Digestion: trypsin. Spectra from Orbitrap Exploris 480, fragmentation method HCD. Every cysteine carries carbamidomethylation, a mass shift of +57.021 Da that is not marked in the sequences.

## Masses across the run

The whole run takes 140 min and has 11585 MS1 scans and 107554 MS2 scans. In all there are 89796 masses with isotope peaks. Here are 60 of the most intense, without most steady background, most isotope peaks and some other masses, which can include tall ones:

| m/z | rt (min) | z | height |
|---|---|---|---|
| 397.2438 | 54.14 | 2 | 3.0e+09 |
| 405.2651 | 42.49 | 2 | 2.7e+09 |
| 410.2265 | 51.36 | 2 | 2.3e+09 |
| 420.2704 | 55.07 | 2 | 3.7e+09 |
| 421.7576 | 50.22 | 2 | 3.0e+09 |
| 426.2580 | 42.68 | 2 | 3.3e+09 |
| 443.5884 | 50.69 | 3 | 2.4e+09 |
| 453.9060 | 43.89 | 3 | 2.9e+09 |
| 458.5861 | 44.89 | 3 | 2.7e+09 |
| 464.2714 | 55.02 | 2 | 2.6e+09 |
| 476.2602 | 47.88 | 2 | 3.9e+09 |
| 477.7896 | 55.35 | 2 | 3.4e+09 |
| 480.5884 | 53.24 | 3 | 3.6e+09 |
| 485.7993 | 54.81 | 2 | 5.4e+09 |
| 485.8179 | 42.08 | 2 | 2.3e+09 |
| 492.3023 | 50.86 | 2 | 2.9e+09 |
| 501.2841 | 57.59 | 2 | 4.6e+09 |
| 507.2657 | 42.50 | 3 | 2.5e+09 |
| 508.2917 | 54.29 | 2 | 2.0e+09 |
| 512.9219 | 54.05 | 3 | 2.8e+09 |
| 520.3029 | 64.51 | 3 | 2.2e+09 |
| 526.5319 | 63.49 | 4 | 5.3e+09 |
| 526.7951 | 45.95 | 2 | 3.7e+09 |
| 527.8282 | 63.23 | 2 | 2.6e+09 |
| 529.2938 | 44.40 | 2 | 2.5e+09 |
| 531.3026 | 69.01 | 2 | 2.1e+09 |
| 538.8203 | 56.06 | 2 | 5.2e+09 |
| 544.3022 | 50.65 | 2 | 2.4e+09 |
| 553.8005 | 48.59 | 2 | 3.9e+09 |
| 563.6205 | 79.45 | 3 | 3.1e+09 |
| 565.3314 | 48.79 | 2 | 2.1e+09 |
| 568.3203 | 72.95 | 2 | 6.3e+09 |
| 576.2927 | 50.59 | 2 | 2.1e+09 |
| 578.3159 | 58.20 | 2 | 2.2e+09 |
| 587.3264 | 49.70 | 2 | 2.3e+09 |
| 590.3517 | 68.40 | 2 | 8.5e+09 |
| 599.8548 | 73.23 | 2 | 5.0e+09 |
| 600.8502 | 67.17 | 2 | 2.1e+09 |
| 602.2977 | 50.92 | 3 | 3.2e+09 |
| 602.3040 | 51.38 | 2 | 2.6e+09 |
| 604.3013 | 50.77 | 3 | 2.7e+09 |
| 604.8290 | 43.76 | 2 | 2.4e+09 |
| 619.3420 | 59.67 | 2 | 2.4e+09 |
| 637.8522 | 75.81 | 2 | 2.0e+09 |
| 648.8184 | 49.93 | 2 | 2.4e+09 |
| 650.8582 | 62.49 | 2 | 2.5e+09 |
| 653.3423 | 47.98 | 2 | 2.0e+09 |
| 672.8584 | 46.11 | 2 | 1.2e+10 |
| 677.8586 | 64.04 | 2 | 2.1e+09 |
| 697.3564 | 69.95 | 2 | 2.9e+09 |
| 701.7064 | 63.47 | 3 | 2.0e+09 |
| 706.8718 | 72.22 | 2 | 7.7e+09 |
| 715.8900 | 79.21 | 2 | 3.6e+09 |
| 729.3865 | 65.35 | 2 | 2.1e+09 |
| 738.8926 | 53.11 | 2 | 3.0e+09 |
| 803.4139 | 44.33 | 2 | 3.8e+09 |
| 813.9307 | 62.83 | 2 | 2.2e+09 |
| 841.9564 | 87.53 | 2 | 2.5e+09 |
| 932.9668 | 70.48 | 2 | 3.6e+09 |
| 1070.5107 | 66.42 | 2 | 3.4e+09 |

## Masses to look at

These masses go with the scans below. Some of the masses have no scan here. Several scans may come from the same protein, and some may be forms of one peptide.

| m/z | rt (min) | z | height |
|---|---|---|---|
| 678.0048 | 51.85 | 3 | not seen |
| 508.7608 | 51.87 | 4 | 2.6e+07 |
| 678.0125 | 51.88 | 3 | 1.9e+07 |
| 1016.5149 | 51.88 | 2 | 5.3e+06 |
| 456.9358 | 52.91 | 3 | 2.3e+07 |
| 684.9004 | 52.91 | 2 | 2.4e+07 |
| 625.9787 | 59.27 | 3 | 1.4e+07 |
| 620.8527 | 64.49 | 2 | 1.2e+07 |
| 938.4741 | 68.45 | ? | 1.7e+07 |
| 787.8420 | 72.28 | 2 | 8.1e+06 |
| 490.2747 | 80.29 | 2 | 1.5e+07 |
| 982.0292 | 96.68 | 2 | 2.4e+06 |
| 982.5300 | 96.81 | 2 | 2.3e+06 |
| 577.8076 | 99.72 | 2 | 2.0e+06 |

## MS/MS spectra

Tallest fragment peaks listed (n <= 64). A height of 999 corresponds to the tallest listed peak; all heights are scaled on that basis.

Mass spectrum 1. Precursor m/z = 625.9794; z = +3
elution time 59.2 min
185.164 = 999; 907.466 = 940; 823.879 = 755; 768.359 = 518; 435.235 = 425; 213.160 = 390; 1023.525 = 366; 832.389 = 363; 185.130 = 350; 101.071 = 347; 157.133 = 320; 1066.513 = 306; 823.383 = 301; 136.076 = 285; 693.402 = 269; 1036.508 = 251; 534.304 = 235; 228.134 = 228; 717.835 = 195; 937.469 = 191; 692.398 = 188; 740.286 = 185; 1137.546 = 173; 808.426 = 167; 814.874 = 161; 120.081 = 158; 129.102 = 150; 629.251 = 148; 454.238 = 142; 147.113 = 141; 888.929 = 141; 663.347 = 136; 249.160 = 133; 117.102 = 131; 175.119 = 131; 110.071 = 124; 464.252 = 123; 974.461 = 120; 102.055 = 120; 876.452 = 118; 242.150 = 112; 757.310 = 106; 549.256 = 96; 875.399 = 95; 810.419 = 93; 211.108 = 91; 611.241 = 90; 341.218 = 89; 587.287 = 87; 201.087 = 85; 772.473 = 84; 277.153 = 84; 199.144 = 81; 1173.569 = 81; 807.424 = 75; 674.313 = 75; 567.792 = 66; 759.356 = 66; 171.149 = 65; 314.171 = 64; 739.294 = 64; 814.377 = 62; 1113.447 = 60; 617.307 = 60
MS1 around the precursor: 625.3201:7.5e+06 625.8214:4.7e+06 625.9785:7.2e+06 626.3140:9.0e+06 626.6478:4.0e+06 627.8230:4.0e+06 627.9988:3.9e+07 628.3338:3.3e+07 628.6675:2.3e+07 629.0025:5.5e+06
Leading candidate: VLQTSSSHEPFEVPYR [high]
Annotation: 101.071 imm Q, 102.055 imm E, 110.071 imm H, 120.081 imm F, 136.076 imm Y, 175.119 y1, 185.164 a2, 213.160 b2, 242.150 LQ internal, 341.218 b3, 435.235 y3, 454.238 y7^2+, 534.304 y4, 587.287 y9^2+, 663.347 y5, 674.313 y11^2+, 717.835 y12^2+, 759.356 y13-H2O^2+, 768.359 y13^2+, 810.419 y6, 823.879 y14-NH3^2+, 832.389 y14^2+, 888.929 y15^2+, 907.466 y7, 1036.508 y8, 1066.513 b10, 1173.569 y9

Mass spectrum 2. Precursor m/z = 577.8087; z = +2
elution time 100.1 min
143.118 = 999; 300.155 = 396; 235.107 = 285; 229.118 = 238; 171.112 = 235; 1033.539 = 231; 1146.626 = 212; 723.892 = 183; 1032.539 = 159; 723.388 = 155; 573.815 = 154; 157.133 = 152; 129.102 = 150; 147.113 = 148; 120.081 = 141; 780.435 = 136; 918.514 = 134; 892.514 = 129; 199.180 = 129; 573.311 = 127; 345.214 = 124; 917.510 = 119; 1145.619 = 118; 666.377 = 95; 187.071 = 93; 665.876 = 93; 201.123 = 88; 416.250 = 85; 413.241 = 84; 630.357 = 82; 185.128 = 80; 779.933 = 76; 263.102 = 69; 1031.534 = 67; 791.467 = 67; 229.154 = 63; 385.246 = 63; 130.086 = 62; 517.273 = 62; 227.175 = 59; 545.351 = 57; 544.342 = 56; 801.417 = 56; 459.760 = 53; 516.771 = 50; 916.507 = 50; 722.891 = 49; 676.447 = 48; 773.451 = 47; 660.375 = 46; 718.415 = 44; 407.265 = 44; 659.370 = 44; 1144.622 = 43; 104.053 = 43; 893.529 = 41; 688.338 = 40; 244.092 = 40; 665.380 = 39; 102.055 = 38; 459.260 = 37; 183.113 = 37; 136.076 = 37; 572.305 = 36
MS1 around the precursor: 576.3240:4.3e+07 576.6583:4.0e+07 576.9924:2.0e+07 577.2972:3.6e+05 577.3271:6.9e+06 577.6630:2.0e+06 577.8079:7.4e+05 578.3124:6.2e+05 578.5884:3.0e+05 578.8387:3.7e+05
Leading candidate: DFTDGVIFLK [fairly high]
Annotation: 120.081 imm F, 129.102 y1-H2O, 130.086 y1-NH3, 147.113 y1, 235.107 a2, 263.102 b2, 407.265 y3, 773.451 y7-H2O, 791.467 y7, 892.514 y8
Likely co-fragmented peptide: GIIDAILDGSIDKAPTK (3+), giving 171.112 b2, 345.214 y3, 416.250 y4, 544.342 y5, 659.370 y6, 916.507 y9, 1031.534 y10, 1144.622 y11

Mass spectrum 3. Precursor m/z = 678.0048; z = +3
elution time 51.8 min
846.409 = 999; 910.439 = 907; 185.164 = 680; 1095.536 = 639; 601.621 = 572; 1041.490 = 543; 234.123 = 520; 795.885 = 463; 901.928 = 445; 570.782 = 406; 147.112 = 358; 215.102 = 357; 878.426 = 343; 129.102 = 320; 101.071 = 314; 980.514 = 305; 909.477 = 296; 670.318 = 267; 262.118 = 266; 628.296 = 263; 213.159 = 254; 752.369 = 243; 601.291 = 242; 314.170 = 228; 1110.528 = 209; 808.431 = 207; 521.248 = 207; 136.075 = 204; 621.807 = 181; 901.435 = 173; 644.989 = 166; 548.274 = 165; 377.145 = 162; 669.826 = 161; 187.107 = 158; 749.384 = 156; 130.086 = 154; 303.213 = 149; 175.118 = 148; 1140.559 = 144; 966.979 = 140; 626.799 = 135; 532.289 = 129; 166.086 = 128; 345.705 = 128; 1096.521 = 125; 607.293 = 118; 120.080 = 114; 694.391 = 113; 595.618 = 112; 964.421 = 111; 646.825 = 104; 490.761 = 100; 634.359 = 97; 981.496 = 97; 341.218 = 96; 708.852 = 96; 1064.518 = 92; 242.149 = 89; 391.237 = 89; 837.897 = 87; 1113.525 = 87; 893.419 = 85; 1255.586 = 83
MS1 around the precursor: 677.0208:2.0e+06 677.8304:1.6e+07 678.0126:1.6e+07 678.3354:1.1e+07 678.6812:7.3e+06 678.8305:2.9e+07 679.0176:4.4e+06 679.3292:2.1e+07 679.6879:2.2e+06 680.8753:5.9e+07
Compared with scan 1, this peptide measures about 156.08 Da heavier. The peaks in common include scan 1's b2, b3 and y1. Shifted by that mass, divided by the ion's charge: scan 1's y7^2+ to 532.289 (y8^2+ here), y11^2+ to 752.369 (y12^2+ here), y12^2+ to 795.885 (y13^2+ here), y13^2+ to 846.409 (y14^2+ here), y14^2+ to 910.439 (y15^2+ here).
Leading candidate: VLQTSSSHEPFEVPYRR [fairly high]
Annotation: 101.071 imm Q, 120.080 imm F, 136.075 imm Y, 175.118 y1, 185.164 a2, 213.159 b2, 341.218 b3, 345.705 y5^2+, 532.289 y8^2+, 607.293 b11^2+, 644.989 y16^3+, 708.852 y11^2+, 752.369 y12^2+, 795.885 y13^2+, 837.897 y14-NH3^2+, 846.409 y14^2+, 901.435 y15-H2O^2+, 901.928 y15-NH3^2+, 910.439 y15^2+, 966.979 y16^2+
Likely co-fragmented peptide: VDVYEDKDMLK (2+), giving 147.112 y1, 215.102 b2, 314.170 b3, 391.237 y3, 634.359 y5, 749.384 y6, 878.426 y7, 964.421 b8, 1041.490 y8, 1140.559 y9, 1255.586 y10

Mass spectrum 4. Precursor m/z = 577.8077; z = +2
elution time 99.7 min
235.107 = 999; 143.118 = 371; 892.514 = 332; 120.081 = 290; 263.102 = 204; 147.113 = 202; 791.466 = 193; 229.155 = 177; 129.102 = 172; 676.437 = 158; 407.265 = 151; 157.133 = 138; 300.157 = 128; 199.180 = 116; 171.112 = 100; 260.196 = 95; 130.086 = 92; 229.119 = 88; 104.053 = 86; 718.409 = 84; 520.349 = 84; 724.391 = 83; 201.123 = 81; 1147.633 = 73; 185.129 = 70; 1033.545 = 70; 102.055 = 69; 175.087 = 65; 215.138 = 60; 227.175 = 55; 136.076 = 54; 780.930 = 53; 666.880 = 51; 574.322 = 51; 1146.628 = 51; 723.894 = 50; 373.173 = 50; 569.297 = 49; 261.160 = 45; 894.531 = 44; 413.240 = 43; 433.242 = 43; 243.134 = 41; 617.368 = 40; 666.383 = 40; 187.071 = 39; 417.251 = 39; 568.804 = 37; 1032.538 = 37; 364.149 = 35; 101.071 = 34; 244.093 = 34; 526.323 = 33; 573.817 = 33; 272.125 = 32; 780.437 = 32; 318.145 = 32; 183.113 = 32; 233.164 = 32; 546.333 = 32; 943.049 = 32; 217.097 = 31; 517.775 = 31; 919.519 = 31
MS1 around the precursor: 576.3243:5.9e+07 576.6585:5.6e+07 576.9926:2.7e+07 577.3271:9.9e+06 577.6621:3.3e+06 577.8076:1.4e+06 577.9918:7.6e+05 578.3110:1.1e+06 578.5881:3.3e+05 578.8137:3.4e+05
The same precursor as scan 2 and at about the same time. Shared peaks include scan 2's b2, y1, y3, y7 and y8.
Leading candidate: DFTDGVIFLK [high]
Annotation: 120.081 imm F, 129.102 y1-H2O, 130.086 y1-NH3, 147.113 y1, 233.164 IF-CO internal, 235.107 a2, 260.196 y2, 261.160 IF internal, 263.102 b2, 272.125 DGV internal, 364.149 b3, 373.173 TDGV internal, 407.265 y3, 417.251 GVIF internal, 520.349 y4, 568.804 p-H2O^2+, 569.297 p-NH3^2+, 676.437 y6, 791.466 y7, 892.514 y8

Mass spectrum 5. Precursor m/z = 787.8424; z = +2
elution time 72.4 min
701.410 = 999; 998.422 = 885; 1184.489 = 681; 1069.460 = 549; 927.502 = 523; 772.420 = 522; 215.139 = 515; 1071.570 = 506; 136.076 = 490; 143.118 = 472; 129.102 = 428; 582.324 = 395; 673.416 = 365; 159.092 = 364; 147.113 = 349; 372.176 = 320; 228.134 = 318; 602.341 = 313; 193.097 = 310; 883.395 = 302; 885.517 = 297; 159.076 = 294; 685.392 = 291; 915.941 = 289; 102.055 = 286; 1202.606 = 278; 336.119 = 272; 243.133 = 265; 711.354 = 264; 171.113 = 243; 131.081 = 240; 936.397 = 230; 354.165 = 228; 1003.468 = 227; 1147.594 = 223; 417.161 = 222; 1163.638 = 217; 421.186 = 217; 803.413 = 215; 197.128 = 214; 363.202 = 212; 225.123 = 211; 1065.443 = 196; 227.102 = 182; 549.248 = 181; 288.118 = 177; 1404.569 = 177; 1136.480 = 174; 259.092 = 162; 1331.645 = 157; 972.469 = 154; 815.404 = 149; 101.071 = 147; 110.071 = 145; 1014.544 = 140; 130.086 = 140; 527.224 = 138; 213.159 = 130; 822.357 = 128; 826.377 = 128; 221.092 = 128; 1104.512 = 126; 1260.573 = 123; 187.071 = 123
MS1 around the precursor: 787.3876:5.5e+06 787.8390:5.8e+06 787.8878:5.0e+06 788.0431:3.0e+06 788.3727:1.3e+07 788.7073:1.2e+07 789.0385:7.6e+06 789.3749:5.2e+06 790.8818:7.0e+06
Leading candidate: GLGYDAN(+0.98)GDGCFSIK [high]
Annotation: 129.102 y1-H2O, 130.086 y1-NH3, 136.076 imm Y, 143.118 a2, 147.113 y1, 171.113 b2, 228.134 b3, 336.119 GYD internal, 711.354 y6, 826.377 y7, 883.395 y8, 998.422 y9, 1069.460 y10, 1184.489 y11, 1404.569 y13

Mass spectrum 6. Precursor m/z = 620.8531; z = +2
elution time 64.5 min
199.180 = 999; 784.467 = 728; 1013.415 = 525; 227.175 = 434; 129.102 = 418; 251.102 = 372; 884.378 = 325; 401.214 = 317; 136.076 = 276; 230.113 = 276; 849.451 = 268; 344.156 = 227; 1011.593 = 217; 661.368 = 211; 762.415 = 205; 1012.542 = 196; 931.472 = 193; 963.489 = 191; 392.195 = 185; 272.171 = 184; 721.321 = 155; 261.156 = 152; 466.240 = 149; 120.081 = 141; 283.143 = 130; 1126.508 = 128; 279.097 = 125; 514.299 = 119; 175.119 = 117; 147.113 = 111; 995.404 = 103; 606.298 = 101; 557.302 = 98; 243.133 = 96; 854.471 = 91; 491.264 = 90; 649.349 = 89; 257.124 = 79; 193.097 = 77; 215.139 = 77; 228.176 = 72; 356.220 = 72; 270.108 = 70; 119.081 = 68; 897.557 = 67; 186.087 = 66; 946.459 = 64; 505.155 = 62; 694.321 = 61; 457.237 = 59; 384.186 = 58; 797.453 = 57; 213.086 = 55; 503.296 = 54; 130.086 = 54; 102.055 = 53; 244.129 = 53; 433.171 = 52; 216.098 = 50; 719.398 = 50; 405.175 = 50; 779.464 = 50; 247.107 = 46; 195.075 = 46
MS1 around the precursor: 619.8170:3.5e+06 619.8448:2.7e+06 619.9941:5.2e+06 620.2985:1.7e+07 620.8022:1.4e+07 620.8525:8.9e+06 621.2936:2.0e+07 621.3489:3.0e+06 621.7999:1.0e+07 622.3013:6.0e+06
Leading candidate: TQNLPAIAGSLR [fairly high]
Annotation: 175.119 y1, 213.086 b2-NH3, 230.113 b2, 344.156 b3, 457.237 b4, 503.296 y5, 784.467 y8, 849.451 b9-NH3, 897.557 y9, 1011.593 y10
Likely co-fragmented peptide: LLEYDDVMNK (2+), giving 147.113 y1, 227.175 b2, 261.156 y2, 356.220 b3, 392.195 y3, 491.264 y4, 721.321 y6, 884.378 y7, 1013.415 y8, 1126.508 y9

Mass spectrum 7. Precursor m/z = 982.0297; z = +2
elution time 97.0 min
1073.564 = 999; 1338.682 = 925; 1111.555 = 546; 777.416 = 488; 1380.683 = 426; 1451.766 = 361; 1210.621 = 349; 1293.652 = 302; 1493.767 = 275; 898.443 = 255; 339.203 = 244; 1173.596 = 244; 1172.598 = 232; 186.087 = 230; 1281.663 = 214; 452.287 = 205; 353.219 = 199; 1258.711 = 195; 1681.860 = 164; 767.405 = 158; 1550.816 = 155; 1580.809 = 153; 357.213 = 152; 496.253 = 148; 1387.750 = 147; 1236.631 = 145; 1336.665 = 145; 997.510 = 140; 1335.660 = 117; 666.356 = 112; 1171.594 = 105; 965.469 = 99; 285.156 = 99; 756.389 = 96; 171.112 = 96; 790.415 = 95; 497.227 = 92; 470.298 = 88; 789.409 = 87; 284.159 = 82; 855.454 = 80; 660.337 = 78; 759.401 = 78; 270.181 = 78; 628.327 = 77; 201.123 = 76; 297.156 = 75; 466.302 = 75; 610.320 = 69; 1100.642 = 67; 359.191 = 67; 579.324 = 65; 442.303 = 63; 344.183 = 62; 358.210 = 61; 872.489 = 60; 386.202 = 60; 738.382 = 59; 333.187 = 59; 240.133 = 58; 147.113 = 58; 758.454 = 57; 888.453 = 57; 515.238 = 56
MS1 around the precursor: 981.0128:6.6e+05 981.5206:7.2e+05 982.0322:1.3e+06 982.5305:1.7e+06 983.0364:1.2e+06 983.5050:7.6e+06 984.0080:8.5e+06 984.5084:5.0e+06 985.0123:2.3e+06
Leading candidate: GLVSILSGYPAQPTTSIMK [high]
Annotation: 147.113 y1, 171.112 b2, 270.181 b3, 297.156 PAQ internal, 339.203 b4-H2O, 357.213 b4, 442.303 a5, 452.287 b5-H2O, 470.298 b5, 738.382 y14-H2O^2+, 759.401 y7-H2O, 777.416 y7, 872.489 b9-H2O, 888.453 y8-NH3, 1073.564 y10, 1236.631 y11, 1293.652 y12, 1380.683 y13, 1493.767 y14

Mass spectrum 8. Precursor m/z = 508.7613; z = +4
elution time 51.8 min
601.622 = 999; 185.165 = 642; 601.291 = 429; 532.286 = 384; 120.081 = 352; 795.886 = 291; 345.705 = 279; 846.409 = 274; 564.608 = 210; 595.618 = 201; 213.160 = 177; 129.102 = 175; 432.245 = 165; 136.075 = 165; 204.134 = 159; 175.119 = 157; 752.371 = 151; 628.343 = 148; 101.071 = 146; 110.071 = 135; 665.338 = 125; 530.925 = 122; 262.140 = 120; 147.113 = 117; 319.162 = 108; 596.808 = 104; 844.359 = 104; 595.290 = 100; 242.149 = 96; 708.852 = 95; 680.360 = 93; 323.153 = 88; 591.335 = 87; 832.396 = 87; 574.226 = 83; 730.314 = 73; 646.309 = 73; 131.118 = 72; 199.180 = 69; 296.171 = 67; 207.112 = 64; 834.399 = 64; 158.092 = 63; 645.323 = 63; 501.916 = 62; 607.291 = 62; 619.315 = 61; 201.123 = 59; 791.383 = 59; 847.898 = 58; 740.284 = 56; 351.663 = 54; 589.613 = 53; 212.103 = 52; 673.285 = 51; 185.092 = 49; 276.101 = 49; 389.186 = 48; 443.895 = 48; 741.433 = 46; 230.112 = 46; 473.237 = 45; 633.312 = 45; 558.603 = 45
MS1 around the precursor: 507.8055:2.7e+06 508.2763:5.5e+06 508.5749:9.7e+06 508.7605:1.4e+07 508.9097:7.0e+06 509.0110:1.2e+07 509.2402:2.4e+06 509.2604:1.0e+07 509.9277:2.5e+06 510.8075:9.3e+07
Same neutral mass as scan 3, at another charge and at about the same time. The peaks in common include scan 3's b11^2+, y1, y5^2+, y8^2+, y11^2+, y12^2+, y13^2+ and y14^2+.
Leading candidate: VLQTSSSHEPFEVPYRR [high]
Annotation: 101.071 imm Q, 110.071 imm H, 120.081 imm F, 136.075 imm Y, 158.092 y1-NH3, 175.119 y1, 185.165 a2, 212.103 QT-H2O internal, 213.160 b2, 230.112 QT internal, 242.149 LQ internal, 296.171 y4^2+, 345.705 y5^2+, 443.895 y10^3+, 473.237 PFEV internal, 501.916 y12^3+, 530.925 y13^3+, 532.286 y8^2+, 564.608 y14^3+, 591.335 y4, 596.808 y9^2+, 607.291 b11^2+, 665.338 y10^2+, 708.852 y11^2+, 752.371 y12^2+, 795.886 y13^2+, 846.409 y14^2+
Likely co-fragmented peptide: YGHSEVGNFTLDGK (3+), giving 147.113 y1, 204.134 y2, 319.162 y3, 432.245 y4, 574.226 b5, 680.360 y6, 730.314 b7, 844.359 b8

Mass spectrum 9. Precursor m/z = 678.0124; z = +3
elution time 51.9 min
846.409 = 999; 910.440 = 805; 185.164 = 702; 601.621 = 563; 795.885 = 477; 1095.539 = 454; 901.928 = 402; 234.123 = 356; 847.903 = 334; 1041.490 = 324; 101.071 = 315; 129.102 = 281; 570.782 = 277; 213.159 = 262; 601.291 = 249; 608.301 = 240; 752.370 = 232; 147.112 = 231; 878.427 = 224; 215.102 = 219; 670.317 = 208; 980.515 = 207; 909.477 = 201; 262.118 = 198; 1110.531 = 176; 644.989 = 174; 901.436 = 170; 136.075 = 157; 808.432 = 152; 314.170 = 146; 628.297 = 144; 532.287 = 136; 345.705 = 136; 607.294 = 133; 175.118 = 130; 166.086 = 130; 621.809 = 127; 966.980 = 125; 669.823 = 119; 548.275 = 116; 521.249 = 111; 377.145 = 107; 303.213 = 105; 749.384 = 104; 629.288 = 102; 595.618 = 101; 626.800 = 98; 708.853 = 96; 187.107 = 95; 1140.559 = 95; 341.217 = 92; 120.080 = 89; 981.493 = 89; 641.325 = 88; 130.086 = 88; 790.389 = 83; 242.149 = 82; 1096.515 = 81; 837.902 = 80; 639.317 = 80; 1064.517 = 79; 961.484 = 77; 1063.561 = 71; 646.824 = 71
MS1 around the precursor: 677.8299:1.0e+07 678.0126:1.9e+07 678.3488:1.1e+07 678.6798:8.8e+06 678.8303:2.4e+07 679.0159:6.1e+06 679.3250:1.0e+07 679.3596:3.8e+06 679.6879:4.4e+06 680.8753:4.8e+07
Same neutral mass as scan 8, at another charge and at about the same time. Shared peaks include scan 8's b11^2+, y1, y5^2+, y8^2+, y11^2+, y12^2+, y13^2+ and y14^2+.
Leading candidate: VLQTSSSHEPFEVPYRR [high]
Annotation: 101.071 imm Q, 120.080 imm F, 136.075 imm Y, 175.118 y1, 185.164 a2, 213.159 b2, 242.149 LQ internal, 341.217 b3, 345.705 y5^2+, 532.287 y8^2+, 607.294 b11^2+, 644.989 y16^3+, 708.853 y11^2+, 752.370 y12^2+, 795.885 y13^2+, 837.902 y14-NH3^2+, 846.409 y14^2+, 901.436 y15-H2O^2+, 901.928 y15-NH3^2+, 910.440 y15^2+, 966.980 y16^2+, 1063.561 y8
Likely co-fragmented peptide: NFDATNYIDRK (2+), giving 147.112 y1, 262.118 b2, 303.213 y2, 377.145 b3, 808.432 y6, 909.477 y7, 980.515 y8, 1095.539 y9

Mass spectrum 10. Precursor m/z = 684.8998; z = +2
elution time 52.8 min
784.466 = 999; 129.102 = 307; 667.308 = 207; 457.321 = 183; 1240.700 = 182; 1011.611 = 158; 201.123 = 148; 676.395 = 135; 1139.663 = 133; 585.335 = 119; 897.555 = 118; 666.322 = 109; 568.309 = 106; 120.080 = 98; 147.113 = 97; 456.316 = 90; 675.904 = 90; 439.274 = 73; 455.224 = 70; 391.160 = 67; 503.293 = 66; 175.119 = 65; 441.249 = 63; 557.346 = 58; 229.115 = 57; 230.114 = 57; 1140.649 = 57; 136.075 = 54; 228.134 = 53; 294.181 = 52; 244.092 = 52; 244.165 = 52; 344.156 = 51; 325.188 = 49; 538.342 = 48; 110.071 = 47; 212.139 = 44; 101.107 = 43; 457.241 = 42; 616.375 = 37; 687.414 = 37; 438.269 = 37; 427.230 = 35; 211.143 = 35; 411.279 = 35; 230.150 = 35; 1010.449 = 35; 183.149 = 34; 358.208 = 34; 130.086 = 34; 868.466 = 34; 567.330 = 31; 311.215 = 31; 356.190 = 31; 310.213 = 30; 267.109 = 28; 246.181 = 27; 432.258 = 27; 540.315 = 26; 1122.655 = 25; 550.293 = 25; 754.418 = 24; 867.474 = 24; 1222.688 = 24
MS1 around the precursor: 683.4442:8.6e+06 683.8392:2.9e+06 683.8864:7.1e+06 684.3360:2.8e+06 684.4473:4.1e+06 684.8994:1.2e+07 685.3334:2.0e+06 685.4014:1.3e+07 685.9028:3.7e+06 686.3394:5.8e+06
Against scan 6, this peptide measures about 128.09 Da heavier. Recurring here: that scan's y1, y5, y8 and y9. Shifted by that mass: that scan's b2 to 358.208 (b3 here), b4 to 585.335 (b5 here).
Leading candidate: KTQNLPAIAGSLR [high]
Annotation: 101.107 a1, 175.119 y1, 183.149 LP-CO internal, 201.123 SL internal, 211.143 LP internal, 212.139 b2-H2O, 228.134 NL internal, 230.114 TQ internal, 230.150 b2, 325.188 NLP internal, 344.156 TQN internal, 356.190 QNL internal, 358.208 b3, 432.258 y4, 455.224 b4-NH3, 457.241 TQNL internal, 503.293 y5, 567.330 b5-H2O, 568.309 b5-NH3, 585.335 b5, 616.375 y6, 687.414 y7, 784.466 y8, 897.555 y9, 1222.688 y12-H2O, 1240.700 y12

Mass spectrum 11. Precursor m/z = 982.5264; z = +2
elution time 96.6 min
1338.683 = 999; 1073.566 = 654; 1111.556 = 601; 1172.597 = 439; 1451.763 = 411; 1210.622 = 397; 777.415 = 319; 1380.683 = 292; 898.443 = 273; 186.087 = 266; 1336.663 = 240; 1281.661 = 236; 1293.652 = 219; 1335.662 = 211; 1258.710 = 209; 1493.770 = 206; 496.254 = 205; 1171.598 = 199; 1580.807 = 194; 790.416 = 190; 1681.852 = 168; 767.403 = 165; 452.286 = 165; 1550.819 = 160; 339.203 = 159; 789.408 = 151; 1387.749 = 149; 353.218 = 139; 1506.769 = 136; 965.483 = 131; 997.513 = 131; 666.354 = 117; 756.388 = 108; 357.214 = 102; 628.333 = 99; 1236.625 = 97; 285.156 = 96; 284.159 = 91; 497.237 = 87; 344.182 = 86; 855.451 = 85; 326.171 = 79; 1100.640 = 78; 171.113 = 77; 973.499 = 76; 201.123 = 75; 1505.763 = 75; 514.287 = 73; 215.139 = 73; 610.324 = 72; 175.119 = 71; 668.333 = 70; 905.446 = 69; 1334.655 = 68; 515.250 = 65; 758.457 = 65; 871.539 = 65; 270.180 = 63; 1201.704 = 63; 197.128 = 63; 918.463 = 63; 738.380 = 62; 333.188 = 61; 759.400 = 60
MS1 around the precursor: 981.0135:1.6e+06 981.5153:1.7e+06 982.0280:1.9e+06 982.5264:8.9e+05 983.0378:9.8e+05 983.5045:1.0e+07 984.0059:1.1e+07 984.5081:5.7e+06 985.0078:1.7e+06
Leading candidate: GLVSILSGYPAQPTTSIMK with an M+1 precursor [high]
Annotation: 171.113 b2, 270.180 b3, 339.203 b4-H2O, 357.214 b4, 452.286 b5-H2O, 738.380 y14-H2O^2+, 759.400 y7-H2O, 777.415 y7, 1073.566 y10, 1236.625 y11, 1293.652 y12, 1380.683 y13, 1493.770 y14

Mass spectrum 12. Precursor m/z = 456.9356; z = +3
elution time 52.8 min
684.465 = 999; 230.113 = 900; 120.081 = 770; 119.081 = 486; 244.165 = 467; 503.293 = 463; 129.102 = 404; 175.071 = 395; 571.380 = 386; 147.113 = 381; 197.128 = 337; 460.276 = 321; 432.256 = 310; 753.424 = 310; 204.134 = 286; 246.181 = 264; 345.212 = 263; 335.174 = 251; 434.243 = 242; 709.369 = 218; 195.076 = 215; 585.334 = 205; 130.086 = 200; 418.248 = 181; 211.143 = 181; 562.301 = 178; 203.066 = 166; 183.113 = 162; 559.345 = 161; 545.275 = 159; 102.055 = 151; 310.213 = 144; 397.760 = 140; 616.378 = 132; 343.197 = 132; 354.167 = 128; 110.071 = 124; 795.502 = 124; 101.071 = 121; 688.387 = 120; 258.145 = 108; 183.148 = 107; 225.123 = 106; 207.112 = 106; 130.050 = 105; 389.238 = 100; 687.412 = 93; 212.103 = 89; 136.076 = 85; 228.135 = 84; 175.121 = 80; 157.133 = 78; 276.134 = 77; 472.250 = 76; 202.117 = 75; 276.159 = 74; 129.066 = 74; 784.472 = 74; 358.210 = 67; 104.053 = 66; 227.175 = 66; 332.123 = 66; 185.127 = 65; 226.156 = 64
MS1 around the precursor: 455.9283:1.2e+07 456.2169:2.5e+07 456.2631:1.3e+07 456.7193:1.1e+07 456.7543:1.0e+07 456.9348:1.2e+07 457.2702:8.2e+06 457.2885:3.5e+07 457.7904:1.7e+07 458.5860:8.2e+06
Same neutral mass as scan 10, at another charge and at about the same time. Recurring here: that scan's b3, b5, y1, y4, y5, y6, y7 and y8.
Leading candidate: KTQNLPAIAGSLR [high]
Annotation: 101.071 imm Q, 175.121 y1, 358.210 b3, 432.256 y4, 460.276 b9-H2O^2+, 472.250 b4, 503.293 y5, 585.334 b5, 616.378 y6, 687.412 y7, 753.424 b7, 784.472 y8
Likely co-fragmented peptide: DSFQVMGK (2+), giving 147.113 y1, 203.066 b2, 204.134 y2, 335.174 y3, 434.243 y4, 562.301 y5, 709.369 y6

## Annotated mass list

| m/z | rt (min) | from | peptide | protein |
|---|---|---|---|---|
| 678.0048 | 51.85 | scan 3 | VLQTSSSHEPFEVPYRR | Lipoteichoic acid synthase 2 (A0A6N2TDF0) |
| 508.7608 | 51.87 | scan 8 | VLQTSSSHEPFEVPYRR | Lipoteichoic acid synthase 2 (A0A6N2TDF0) |
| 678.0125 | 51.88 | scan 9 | VLQTSSSHEPFEVPYRR | Lipoteichoic acid synthase 2 (A0A6N2TDF0) |
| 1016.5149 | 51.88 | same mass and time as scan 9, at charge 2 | VLQTSSSHEPFEVPYRR | Lipoteichoic acid synthase 2 (A0A6N2TDF0) |
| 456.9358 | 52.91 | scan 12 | KTQNLPAIAGSLR | Lipoteichoic acid synthase 2 (A0A6N2TDF0) |
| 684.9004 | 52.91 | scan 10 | KTQNLPAIAGSLR | Lipoteichoic acid synthase 2 (A0A6N2TDF0) |
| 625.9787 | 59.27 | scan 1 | VLQTSSSHEPFEVPYR | Lipoteichoic acid synthase 2 (A0A6N2TDF0) |
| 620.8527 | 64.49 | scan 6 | TQNLPAIAGSLR | Lipoteichoic acid synthase 2 (A0A6N2TDF0) |
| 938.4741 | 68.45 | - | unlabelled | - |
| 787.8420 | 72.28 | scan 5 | GLGYDAN(+0.98)GDGCFSIK | Bacteroidetes PKD-like domain-containing protein (A0A6N2WIF3) |
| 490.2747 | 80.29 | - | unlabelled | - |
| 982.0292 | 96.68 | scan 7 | GLVSILSGYPAQPTTSIMK | Lipoteichoic acid synthase 2 (A0A6N2TDF0) |
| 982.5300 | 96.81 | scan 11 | GLVSILSGYPAQPTTSIMK with an M+1 precursor | Lipoteichoic acid synthase 2 (A0A6N2TDF0) |
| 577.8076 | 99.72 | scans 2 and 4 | DFTDGVIFLK | Bacteroidetes PKD-like domain-containing protein (A0A6N2WIF3) |

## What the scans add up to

- Scans 1, 3, 6, 7, 8, 9, 10, 11 and 12: 5 peptides of Lipoteichoic acid synthase 2 (ltaS2_2, A0A6N2TDF0, Bacteroides intestinalis). These scans cover residues 328-346, 350-362 and 442-458 of its 625 residues.
- Scans 2, 4 and 5: 2 peptides of Bacteroidetes PKD-like domain-containing protein (BILFYP9_03480, A0A6N2WIF3, Bacteroides intestinalis). These scans cover residues 204-218 and 230-239 of its 327 residues.